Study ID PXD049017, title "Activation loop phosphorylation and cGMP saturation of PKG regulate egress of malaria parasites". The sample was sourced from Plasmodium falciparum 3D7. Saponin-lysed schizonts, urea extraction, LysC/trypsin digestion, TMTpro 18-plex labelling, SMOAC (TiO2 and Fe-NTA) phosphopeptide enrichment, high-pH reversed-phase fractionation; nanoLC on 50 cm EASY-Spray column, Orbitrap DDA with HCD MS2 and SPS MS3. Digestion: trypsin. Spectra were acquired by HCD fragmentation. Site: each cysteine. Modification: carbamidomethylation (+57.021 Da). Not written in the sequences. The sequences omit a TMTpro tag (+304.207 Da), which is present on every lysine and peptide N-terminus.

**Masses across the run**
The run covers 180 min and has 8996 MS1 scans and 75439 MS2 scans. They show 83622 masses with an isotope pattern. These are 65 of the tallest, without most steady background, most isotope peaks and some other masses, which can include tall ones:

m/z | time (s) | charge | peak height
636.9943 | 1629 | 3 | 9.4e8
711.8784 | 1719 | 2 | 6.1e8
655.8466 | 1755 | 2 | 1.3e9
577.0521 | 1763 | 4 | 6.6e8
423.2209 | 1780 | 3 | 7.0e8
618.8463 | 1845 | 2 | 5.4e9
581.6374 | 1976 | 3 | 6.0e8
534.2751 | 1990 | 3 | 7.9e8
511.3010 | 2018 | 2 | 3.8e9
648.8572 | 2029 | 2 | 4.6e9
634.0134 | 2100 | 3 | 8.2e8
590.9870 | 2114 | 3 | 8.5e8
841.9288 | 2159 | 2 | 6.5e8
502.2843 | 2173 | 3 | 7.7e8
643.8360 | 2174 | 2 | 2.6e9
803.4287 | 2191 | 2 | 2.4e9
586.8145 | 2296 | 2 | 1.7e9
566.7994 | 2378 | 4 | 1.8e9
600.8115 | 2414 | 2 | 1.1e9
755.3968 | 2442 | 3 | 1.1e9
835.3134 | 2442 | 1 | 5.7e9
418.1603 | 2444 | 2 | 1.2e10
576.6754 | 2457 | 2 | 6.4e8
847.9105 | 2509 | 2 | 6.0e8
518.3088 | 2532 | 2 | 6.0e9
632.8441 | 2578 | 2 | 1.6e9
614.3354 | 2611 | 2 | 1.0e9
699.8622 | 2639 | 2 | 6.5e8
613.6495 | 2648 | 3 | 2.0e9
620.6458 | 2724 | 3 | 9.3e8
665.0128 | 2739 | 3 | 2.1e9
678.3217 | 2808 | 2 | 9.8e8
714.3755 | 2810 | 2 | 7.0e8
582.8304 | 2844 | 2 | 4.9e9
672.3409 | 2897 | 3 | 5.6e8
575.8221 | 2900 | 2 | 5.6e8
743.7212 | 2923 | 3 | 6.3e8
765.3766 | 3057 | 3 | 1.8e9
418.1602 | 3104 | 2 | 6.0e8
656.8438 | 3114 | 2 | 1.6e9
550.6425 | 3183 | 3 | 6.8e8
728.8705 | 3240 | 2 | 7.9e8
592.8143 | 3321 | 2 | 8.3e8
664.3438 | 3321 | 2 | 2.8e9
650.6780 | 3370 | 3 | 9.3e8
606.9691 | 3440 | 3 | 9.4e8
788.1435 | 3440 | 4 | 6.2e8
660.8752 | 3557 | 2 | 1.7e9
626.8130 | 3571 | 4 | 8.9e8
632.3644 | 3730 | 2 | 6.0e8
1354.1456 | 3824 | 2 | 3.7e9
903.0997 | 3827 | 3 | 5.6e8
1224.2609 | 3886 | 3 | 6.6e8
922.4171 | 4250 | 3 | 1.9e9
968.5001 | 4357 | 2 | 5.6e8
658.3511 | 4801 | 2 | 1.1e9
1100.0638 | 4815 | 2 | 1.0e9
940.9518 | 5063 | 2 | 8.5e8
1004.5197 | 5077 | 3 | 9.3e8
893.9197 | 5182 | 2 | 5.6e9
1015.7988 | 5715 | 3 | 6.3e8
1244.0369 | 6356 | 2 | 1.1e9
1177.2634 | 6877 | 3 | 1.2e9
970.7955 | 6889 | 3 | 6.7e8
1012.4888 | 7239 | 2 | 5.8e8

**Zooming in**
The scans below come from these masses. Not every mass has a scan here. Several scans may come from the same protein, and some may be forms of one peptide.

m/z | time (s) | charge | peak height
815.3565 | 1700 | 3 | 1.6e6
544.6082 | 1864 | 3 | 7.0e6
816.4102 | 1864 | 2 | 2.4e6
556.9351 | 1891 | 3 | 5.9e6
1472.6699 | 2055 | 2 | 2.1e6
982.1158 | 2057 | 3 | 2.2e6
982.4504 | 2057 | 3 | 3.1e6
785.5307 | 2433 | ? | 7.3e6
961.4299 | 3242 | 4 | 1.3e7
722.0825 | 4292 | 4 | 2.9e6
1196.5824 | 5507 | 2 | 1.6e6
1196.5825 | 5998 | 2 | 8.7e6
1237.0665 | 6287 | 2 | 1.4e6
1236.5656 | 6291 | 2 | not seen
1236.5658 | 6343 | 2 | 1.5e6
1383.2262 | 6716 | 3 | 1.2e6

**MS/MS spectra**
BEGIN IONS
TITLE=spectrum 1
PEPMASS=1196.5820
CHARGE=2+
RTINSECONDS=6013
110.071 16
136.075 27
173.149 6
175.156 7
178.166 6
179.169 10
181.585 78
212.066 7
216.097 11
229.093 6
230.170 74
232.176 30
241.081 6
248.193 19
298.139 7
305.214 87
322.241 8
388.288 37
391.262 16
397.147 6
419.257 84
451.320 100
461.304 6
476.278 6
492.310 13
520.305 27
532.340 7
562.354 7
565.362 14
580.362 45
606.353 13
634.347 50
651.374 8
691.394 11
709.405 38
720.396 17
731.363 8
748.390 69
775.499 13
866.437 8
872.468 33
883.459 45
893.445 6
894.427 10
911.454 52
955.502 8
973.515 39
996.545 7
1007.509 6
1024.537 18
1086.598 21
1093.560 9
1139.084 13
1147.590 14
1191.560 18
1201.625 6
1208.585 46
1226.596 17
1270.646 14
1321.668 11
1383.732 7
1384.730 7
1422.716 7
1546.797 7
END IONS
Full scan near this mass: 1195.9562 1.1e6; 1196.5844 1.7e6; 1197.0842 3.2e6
Identified fragments:
  451.32 y(1) +K
  580.36 y(2) +E
  709.41 y(3) +E
  872.47 y(4) +Y
  973.52 y(5) +T
  1086.60 y(6) +I
  1201.63 y(7) +D
  419.26 b(1) +N
  520.31 b(2) +T
  634.35 b(3) +N
  748.39 b(4) +N
  911.45 b(5) +Y
  1024.54 b(6) +L
  562.35 y(2)-18
  691.39 y(3)-18
  955.50 y(5)-18
  1270.65 y(8)-98
  1383.73 y(9)-98
  1546.80 y(10)-98
  731.36 b(4)-17
  893.45 b(5)-18
  894.43 b(5)-17
  1007.51 b(6)-17
  1093.56 b(7)-98
  1208.59 b(8)-98
  1321.67 b(9)-98
  1422.72 b(10)-98
  391.26 a(1)
  492.31 a(2)
  606.35 a(3)
  720.40 a(4)
  883.46 a(5)
  996.55 a(6)
  1147.59 precursor-98^2
  216.10 int. TN
  229.09 int. NN
  136.08 imm. Y
  305.21 intact tag
  1384.73 y(9)-98 iso1
Match: NTNNYLS(+79.97)DITYEEK - 99%
Protein: Leucine-rich repeat protein (PF3D7_0612200, C6KSW6)

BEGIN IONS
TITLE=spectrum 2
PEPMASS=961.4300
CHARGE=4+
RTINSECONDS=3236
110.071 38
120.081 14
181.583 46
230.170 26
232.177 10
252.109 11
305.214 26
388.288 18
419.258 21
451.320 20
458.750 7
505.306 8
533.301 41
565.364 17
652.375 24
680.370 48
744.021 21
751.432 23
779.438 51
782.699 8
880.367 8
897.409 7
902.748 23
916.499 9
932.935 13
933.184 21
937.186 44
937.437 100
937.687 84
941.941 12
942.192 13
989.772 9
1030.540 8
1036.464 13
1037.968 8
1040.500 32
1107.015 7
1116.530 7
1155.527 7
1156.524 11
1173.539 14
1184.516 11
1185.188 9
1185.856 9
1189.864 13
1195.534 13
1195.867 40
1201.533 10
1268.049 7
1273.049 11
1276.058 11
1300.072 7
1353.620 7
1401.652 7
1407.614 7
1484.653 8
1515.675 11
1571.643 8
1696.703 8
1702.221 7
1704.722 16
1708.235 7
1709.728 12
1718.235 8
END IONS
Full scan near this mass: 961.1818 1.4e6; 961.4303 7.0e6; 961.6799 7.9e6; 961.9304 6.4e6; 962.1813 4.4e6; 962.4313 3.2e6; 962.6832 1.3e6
Identified fragments:
  451.32 y(1) +K
  565.36 y(2) +N
  751.43 y(4) +GE
  1040.50 y(6) +CE
  1155.53 y(7) +D
  744.02 y(16)^3
  419.26 b(1) +N
  533.30 b(2) +N
  680.37 b(3) +F
  779.44 b(4) +V
  916.50 b(5) +H
  458.75 b(5)^2
  1030.54 b(6) +N
  1696.70 b(26)^2
  1107.02 y(16)-17^2
  1515.68 b(11)-98
  505.31 a(2)
  652.38 a(3)
  110.07 imm. H
  120.08 imm. F
  305.21 intact tag
Match: NNFVHNGES(+79.97)DDERNEAGRYVDCEGENK - 60%; or NNFVHNGESDDERNEAGRY(+79.97)VDCEGENK - 25%
Protein: Leucine-rich repeat protein (PF3D7_0612200, C6KSW6)

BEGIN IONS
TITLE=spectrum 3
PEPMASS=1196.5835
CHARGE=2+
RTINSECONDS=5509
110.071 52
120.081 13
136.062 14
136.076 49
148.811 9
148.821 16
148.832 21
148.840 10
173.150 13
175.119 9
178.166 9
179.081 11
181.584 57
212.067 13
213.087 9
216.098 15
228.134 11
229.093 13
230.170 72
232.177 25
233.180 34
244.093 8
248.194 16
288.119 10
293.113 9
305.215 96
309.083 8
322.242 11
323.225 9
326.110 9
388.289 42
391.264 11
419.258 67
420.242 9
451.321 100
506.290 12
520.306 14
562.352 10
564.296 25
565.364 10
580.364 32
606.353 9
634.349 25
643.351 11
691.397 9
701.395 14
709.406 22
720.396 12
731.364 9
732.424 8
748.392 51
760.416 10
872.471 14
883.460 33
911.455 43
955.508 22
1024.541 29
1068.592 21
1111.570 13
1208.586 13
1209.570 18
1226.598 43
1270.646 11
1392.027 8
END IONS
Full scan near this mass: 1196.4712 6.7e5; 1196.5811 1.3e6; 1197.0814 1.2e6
Same precursor as scan 1, but 8 min earlier. A modification may sit on another residue here, which would move the fragments between the two sites. Shared peaks include scan 1's b(3), b(4), b(5), b(6), y(1), y(2), y(3) and y(4).
Identified fragments:
  451.32 y(1) +K
  580.36 y(2) +E
  709.41 y(3) +E
  872.47 y(4) +Y
  419.26 b(1) +N
  520.31 b(2) +T
  634.35 b(3) +N
  748.39 b(4) +N
  911.46 b(5) +Y
  1024.54 b(6) +L
  1111.57 b(7) +S
  1226.60 b(8) +D
  562.35 y(2)-18
  691.40 y(3)-18
  955.51 y(5)-98
  1068.59 y(6)-98
  1270.65 y(8)-98
  731.36 b(4)-17
  1208.59 b(8)-18
  1209.57 b(8)-17
  391.26 a(1)
  606.35 a(3)
  720.40 a(4)
  883.46 a(5)
  216.10 int. TN
  229.09 int. NN
  293.11 int. YE
  136.08 imm. Y
  305.22 intact tag
Match: NTNNYLSDIT(+79.97)YEEK - 99%
Protein: Leucine-rich repeat protein (PF3D7_0612200, C6KSW6)

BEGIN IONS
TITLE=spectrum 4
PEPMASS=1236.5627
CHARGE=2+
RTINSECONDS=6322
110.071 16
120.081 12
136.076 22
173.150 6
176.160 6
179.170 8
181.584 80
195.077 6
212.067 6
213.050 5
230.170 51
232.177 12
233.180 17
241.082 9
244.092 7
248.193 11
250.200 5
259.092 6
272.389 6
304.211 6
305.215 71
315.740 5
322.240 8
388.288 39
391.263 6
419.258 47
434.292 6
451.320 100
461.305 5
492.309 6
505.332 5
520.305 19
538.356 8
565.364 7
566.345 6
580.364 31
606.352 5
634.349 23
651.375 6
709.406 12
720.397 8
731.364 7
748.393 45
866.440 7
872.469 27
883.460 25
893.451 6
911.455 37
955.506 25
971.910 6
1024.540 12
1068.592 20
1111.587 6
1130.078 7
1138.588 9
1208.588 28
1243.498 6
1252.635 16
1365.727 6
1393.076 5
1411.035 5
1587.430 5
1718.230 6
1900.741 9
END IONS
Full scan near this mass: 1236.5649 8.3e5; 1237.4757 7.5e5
Against scan 3, the neutral mass is about 79.96 Da heavier. Shared peaks include scan 3's b(3), b(4), b(5), b(6), y(1), y(2), y(3) and y(4).
Identified fragments:
  451.32 y(1) +K
  580.36 y(2) +E
  709.41 y(3) +E
  872.47 y(4) +Y
  419.26 b(1) +N
  520.31 b(2) +T
  634.35 b(3) +N
  748.39 b(4) +N
  911.46 b(5) +Y
  1024.54 b(6) +L
  434.29 y(1)-17
  955.51 y(5)-98
  1068.59 y(6)-98
  731.36 b(4)-17
  893.45 b(5)-18
  1208.59 b(8)-98
  391.26 a(1)
  492.31 a(2)
  606.35 a(3)
  720.40 a(4)
  883.46 a(5)
  241.08 int. EE-18
  259.09 int. EE
  136.08 imm. Y
  305.22 intact tag
Match: NTNNYLS(+79.97)DIT(+79.97)YEEK - 99%
Protein: Leucine-rich repeat protein (PF3D7_0612200, C6KSW6)

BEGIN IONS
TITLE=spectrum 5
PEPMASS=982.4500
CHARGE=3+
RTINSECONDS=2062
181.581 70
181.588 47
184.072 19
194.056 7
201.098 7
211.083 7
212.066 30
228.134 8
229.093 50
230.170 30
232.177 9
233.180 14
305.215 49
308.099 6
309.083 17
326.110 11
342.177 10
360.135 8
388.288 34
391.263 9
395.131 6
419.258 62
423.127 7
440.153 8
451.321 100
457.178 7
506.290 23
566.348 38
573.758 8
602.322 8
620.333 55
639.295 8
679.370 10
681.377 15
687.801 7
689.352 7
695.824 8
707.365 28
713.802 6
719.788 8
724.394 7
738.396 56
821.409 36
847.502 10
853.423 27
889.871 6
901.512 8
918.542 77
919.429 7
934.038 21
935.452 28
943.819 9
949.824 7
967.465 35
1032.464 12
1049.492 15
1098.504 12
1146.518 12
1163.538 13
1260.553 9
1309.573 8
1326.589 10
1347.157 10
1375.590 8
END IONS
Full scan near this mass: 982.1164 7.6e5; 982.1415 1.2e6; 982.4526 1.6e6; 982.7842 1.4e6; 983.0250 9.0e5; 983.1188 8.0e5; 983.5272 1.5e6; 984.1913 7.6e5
Identified fragments:
  451.32 y(1) +K
  566.35 y(2) +D
  681.38 y(3) +D
  738.40 y(4) +G
  853.42 y(5) +D
  967.47 y(6) +N
  1098.50 y(7) +M
  1326.59 y(9) +NN
  419.26 b(1) +N
  506.29 b(2) +S
  620.33 b(3) +N
  707.37 b(4) +S
  821.41 b(5) +N
  935.45 b(6) +N
  1049.49 b(7) +N
  1163.54 b(8) +N
  1309.57 y(9)-17
  602.32 b(3)-18
  689.35 b(4)-18
  1032.46 b(7)-17
  1146.52 b(8)-17
  1260.55 b(9)-17
  391.26 a(1)
  679.37 a(4)
  201.10 int. NN-28
  228.13 int. NI
  229.09 int. NN
  342.18 int. NNI
  360.14 int. NNM
  457.18 int. NNNN
  305.22 intact tag
Match: NSNSNNNNNNNINNMNDGDDK selected as M+1 - 95%
Protein: Uncharacterized protein (PF3D7_1448300, Q8IKZ0)

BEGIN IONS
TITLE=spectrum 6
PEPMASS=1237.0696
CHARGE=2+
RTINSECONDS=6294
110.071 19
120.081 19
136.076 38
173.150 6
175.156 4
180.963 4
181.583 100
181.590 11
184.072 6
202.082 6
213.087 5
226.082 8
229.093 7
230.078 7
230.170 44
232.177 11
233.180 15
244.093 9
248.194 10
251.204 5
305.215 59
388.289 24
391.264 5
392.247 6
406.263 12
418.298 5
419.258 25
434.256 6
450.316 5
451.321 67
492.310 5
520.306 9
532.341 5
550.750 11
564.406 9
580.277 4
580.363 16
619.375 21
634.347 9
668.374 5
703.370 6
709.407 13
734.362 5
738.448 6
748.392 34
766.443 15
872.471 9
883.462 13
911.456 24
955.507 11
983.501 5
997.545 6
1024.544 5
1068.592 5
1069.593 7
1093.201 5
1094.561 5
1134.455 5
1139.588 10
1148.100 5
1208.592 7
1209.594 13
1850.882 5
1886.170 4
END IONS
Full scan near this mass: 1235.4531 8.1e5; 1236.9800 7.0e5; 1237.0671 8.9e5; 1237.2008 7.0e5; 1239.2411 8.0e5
Identified fragments:
  451.32 y(1) +K
  580.36 y(2) +E
  709.41 y(3) +E
  872.47 y(4) +Y
  419.26 b(1) +N
  520.31 b(2) +T
  634.35 b(3) +N
  748.39 b(4) +N
  911.46 b(5) +Y
  1024.54 b(6) +L
  955.51 y(5)-98
  1068.59 y(6)-98
  1208.59 b(8)-98
  391.26 a(1)
  492.31 a(2)
  883.46 a(5)
  136.08 imm. Y
  305.22 intact tag
  1069.59 y(6)-98 iso1
  1209.59 b(8)-98 iso1
Match: NTNNYLS(+79.97)DIT(+79.97)YEEK selected as M+1 - 99%
Protein: Leucine-rich repeat protein (PF3D7_0612200, C6KSW6)

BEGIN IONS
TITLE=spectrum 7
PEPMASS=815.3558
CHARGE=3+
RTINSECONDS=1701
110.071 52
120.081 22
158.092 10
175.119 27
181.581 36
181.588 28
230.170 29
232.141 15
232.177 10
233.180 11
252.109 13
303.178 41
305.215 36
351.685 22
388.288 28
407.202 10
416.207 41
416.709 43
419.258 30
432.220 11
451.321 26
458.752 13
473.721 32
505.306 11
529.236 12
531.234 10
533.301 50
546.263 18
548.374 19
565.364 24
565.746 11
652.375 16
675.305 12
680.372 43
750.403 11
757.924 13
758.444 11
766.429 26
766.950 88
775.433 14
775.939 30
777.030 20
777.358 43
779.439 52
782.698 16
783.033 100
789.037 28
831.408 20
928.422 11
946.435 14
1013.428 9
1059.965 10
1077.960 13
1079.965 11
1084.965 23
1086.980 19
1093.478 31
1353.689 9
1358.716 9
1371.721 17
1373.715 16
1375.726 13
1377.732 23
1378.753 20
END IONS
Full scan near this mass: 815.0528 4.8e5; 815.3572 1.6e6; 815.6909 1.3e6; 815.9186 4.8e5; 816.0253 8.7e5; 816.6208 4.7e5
Identified fragments:
  175.12 y(1) +R
  232.14 y(2) +G
  303.18 y(3) +A
  432.22 y(4) +E
  546.26 y(5) +N
  351.69 y(6)^2 +R
  831.41 y(7) +E
  416.21 y(7)^2
  946.44 y(8) +D
  473.72 y(8)^2
  531.23 y(9)^2 +D
  419.26 b(1) +N
  533.30 b(2) +N
  680.37 b(3) +F
  779.44 b(4) +V
  458.75 b(5)^2 +H
  158.09 y(1)-17
  529.24 y(5)-17
  407.20 y(7)-18^2
  928.42 y(8)-18
  565.75 y(10)-98^2
  505.31 a(2)
  652.38 a(3)
  782.70 precursor-98^3
  110.07 imm. H
  120.08 imm. F
  305.22 intact tag
  416.71 y(7)^2 iso1
Match: NNFVHNGES(+79.97)DDERNEAGR - 99%
Protein: Leucine-rich repeat protein (PF3D7_0612200, C6KSW6)

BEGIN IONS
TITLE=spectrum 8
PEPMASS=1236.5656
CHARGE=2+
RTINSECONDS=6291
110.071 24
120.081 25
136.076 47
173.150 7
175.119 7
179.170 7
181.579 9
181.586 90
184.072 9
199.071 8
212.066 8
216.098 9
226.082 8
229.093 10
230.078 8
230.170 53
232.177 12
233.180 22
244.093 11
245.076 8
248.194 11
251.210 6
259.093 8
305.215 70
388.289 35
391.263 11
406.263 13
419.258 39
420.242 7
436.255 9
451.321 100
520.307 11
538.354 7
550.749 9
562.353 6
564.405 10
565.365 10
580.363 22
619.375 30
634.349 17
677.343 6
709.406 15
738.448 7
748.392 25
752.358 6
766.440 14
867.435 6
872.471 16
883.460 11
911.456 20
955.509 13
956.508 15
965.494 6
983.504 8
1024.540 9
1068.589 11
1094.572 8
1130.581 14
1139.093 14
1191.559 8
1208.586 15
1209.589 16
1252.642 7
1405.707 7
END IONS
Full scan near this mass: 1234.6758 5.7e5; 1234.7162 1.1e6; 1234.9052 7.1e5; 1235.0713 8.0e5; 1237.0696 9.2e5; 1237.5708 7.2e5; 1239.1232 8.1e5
The same precursor as scan 4. Recurring here: scan 4's b(3), b(4), b(5), b(6), y(1), y(2), y(3) and y(4).
Identified fragments:
  451.32 y(1) +K
  580.36 y(2) +E
  709.41 y(3) +E
  872.47 y(4) +Y
  419.26 b(1) +N
  520.31 b(2) +T
  634.35 b(3) +N
  748.39 b(4) +N
  911.46 b(5) +Y
  1024.54 b(6) +L
  562.35 y(2)-18
  955.51 y(5)-98
  1068.59 y(6)-98
  1208.59 b(8)-98
  391.26 a(1)
  883.46 a(5)
  136.08 imm. Y
  305.22 intact tag
  956.51 y(5)-98 iso1
  1209.59 b(8)-98 iso1
Match: NTNNYLS(+79.97)DIT(+79.97)YEEK - 99%
Protein: Leucine-rich repeat protein (PF3D7_0612200, C6KSW6)

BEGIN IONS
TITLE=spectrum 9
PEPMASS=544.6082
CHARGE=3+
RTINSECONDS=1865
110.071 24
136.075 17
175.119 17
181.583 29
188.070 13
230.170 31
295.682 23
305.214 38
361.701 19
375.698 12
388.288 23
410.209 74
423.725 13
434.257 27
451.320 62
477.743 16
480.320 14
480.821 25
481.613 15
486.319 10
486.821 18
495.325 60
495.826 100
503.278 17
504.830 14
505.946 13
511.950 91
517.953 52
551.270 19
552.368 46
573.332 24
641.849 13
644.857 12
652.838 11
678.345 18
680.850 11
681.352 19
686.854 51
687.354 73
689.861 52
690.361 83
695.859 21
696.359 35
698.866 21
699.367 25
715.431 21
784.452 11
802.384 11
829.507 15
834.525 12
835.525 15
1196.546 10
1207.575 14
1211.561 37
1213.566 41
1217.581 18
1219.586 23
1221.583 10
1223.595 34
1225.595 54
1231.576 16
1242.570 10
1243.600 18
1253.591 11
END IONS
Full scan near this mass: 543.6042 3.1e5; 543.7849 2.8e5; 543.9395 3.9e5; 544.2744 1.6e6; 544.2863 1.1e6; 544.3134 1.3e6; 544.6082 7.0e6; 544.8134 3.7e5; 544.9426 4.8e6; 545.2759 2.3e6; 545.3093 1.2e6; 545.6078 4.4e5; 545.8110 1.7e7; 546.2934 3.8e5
Identified fragments:
  451.32 y(1) +K
  552.37 y(2) +T
  715.43 y(3) +Y
  434.26 b(1) +E
  295.68 b(2)^2 +R
  375.70 b(3)^2 +C
  784.45 y(4)-98
  573.33 b(2)-17
  410.21 b(4)-98^2
  511.95 precursor-98^3
  136.08 imm. Y
  305.21 intact tag
Match: ERCS(+79.97)YTK - 90%
Protein: Leucine-rich repeat protein (PF3D7_0612200, C6KSW6)

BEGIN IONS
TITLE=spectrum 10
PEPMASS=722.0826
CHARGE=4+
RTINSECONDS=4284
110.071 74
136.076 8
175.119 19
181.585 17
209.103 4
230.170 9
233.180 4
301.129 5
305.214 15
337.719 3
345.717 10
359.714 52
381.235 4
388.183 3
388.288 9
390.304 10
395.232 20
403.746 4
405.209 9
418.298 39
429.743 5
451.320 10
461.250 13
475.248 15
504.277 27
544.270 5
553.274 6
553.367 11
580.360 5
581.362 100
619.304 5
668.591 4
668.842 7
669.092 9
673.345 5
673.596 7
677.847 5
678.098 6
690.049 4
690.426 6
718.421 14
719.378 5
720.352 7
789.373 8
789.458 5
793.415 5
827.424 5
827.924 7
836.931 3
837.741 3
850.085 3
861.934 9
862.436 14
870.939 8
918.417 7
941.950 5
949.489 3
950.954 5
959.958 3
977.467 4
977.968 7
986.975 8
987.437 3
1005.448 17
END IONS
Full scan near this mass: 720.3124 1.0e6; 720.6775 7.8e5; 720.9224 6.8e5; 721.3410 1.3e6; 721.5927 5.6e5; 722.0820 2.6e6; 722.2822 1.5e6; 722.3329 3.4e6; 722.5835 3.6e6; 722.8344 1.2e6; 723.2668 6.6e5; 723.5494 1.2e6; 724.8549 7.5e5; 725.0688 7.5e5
Identified fragments:
  175.12 y(1) +R
  405.21 y(3) +TE
  504.28 y(4) +V
  619.30 y(5) +D
  720.35 y(6) +T
  418.30 b(1) +L
  581.36 b(2) +Y
  718.42 b(3) +H
  359.71 b(3)^2
  789.46 b(4) +A
  395.23 b(4)^2
  949.49 b(5) +C
  475.25 b(5)^2
  388.18 y(3)-17
  789.37 y(7)-98
  918.42 y(8)-98
  1005.45 y(9)-98
  719.38 y(10)-98^2
  553.27 b(7)-98^2
  390.30 a(1)
  553.37 a(2)
  690.43 a(3)
  209.10 int. HA
  301.13 int. YH
  110.07 imm. H
  136.08 imm. Y
  305.21 intact tag
Match: LYHACSS(+79.97)FKSES(+79.97)TDVTER - 45%; or LYHACS(+79.97)SFKSES(+79.97)TDVTER - 45%
Protein: Leucine-rich repeat protein (PF3D7_0612200, C6KSW6)

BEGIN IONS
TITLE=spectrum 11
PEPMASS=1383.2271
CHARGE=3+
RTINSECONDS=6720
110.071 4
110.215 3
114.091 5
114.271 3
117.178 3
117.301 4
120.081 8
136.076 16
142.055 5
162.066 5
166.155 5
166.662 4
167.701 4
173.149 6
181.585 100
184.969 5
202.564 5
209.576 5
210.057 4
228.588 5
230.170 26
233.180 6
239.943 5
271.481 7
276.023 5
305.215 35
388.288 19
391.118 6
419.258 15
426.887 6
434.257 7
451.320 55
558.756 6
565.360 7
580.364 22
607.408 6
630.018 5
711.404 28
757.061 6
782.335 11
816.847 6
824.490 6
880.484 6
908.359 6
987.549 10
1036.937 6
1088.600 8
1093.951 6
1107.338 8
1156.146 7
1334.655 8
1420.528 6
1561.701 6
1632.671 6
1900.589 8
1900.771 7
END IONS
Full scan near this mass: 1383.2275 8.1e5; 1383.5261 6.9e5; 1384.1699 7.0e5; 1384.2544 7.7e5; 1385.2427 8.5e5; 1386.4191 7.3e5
Identified fragments:
  451.32 y(1) +K
  580.36 y(2) +E
  711.40 y(3) +M
  824.49 y(4) +I
  987.55 y(5) +Y
  1088.60 y(6) +T
  419.26 b(1) +N
  782.34 b(10)^2
  816.85 b(11)-98^2
  1093.95 b(15)-98^2
  120.08 imm. F
  136.08 imm. Y
  305.22 intact tag
Match: NCPNDRDEEES(+79.97)FYEDDSS(+79.97)NEYTYIMEK - 40%; or NCPNDRDEEES(+79.97)FYEDDS(+79.97)SNEYTYIMEK - 35%; or NCPNDRDEEES(+79.97)FYEDDSSNEY(+79.97)TYIMEK - 10%
Protein: Leucine-rich repeat protein (PF3D7_0612200, C6KSW6)

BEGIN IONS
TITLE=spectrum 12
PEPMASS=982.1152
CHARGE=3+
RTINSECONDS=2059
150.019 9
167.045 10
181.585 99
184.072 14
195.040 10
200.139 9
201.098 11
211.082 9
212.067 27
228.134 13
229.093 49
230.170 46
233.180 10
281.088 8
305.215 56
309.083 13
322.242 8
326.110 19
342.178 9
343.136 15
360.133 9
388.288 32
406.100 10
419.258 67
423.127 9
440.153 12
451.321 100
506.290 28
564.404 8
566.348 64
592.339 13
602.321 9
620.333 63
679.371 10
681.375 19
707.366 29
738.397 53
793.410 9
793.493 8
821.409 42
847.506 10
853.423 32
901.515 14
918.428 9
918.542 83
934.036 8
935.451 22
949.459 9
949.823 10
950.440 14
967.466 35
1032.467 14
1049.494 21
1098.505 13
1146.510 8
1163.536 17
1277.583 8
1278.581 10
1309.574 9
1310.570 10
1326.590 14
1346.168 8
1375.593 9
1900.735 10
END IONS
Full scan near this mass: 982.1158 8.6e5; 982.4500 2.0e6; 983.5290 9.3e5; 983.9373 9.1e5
Identified fragments:
  451.32 y(1) +K
  566.35 y(2) +D
  681.38 y(3) +D
  738.40 y(4) +G
  853.42 y(5) +D
  967.47 y(6) +N
  1098.51 y(7) +M
  1326.59 y(9) +NN
  419.26 b(1) +N
  506.29 b(2) +S
  620.33 b(3) +N
  707.37 b(4) +S
  821.41 b(5) +N
  935.45 b(6) +N
  1049.49 b(7) +N
  1163.54 b(8) +N
  1277.58 b(9) +N
  949.46 y(6)-18
  950.44 y(6)-17
  1309.57 y(9)-17
  602.32 b(3)-18
  918.43 b(6)-17
  1032.47 b(7)-17
  1146.51 b(8)-17
  592.34 a(3)
  679.37 a(4)
  793.41 a(5)
  200.14 int. NI-28
  201.10 int. NN-28
  228.13 int. NI
  229.09 int. NN
  342.18 int. NNI
  343.14 int. NNN
  360.13 int. NNM
  305.22 intact tag
  1278.58 b(9) iso1
  1310.57 y(9)-17 iso1
Match: NSNSNNNNNNNINNMNDGDDK - 99%
Protein: Uncharacterized protein (PF3D7_1448300, Q8IKZ0)

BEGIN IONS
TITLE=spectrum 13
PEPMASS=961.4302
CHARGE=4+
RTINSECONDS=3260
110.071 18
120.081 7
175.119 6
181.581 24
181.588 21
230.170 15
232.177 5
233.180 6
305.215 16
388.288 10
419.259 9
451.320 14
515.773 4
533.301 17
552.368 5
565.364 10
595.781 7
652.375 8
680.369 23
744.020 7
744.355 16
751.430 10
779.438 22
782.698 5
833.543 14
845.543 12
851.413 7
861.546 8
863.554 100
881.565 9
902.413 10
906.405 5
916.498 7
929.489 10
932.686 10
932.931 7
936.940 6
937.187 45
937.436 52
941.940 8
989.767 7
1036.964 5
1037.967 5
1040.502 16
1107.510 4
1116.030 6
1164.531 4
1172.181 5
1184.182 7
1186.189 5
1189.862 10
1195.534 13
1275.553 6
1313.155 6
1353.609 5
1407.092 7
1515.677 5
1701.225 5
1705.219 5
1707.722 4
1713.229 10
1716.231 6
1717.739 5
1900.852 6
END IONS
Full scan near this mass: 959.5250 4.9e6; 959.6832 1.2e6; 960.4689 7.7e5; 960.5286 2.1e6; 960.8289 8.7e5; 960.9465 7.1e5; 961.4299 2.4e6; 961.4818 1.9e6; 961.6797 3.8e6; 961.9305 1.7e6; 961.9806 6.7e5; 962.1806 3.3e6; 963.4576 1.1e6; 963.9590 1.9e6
Against scan 7, the neutral mass is about 1398.65 Da heavier. The peaks in common include that scan's b(1), b(2), b(3) and b(4).
Identified fragments:
  451.32 y(1) +K
  565.36 y(2) +N
  751.43 y(4) +GE
  1040.50 y(6) +CE
  851.41 y(12)^2
  744.02 y(16)^3
  1407.09 y(21)^2
  419.26 b(1) +N
  533.30 b(2) +N
  680.37 b(3) +F
  779.44 b(4) +V
  916.50 b(5) +H
  515.77 b(6)^2 +N
  1515.68 b(11)-98
  1164.53 b(18)-98^2
  652.38 a(3)
  936.94 precursor-98^4
  110.07 imm. H
  120.08 imm. F
  305.22 intact tag
  744.36 y(16)^3 iso1
Match: NNFVHNGES(+79.97)DDERNEAGRYVDCEGENK - 95%
Protein: Leucine-rich repeat protein (PF3D7_0612200, C6KSW6)

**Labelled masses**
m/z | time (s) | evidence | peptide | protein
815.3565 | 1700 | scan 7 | NNFVHNGES(+79.97)DDERNEAGR | Leucine-rich repeat protein (C6KSW6)
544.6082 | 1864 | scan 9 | ERCS(+79.97)YTK | Leucine-rich repeat protein (C6KSW6)
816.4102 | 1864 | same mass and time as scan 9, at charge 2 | ERCS(+79.97)YTK | Leucine-rich repeat protein (C6KSW6)
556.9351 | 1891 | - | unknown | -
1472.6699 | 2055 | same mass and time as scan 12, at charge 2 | NSNSNNNNNNNINNMNDGDDK | Uncharacterized protein (Q8IKZ0)
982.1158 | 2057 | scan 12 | NSNSNNNNNNNINNMNDGDDK | Uncharacterized protein (Q8IKZ0)
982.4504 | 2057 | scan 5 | NSNSNNNNNNNINNMNDGDDK selected as M+1 | Uncharacterized protein (Q8IKZ0)
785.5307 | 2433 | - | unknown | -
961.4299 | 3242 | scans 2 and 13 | NNFVHNGES(+79.97)DDERNEAGRYVDCEGENK | Leucine-rich repeat protein (C6KSW6)
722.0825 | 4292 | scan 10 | LYHACSS(+79.97)FKSES(+79.97)TDVTER (site uncertain) | Leucine-rich repeat protein (C6KSW6)
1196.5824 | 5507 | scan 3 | NTNNYLSDIT(+79.97)YEEK | Leucine-rich repeat protein (C6KSW6)
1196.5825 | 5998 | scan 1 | NTNNYLS(+79.97)DITYEEK | Leucine-rich repeat protein (C6KSW6)
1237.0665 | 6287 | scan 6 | NTNNYLS(+79.97)DIT(+79.97)YEEK selected as M+1 | Leucine-rich repeat protein (C6KSW6)
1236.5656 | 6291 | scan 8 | NTNNYLS(+79.97)DIT(+79.97)YEEK | Leucine-rich repeat protein (C6KSW6)
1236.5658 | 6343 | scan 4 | NTNNYLS(+79.97)DIT(+79.97)YEEK | Leucine-rich repeat protein (C6KSW6)
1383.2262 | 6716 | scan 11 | NCPNDRDEEES(+79.97)FYEDDSS(+79.97)NEYTYIMEK (site uncertain) | Leucine-rich repeat protein (C6KSW6)

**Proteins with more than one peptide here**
- Scans 1, 2, 3, 4, 6, 7, 8, 9, 10, 11 and 13: 6 peptides of Leucine-rich repeat protein (PF3D7_0612200, C6KSW6). These scans cover residues 410-436, 553-579, 595-608, 940-946 and 1326-1343 of its 1864 residues.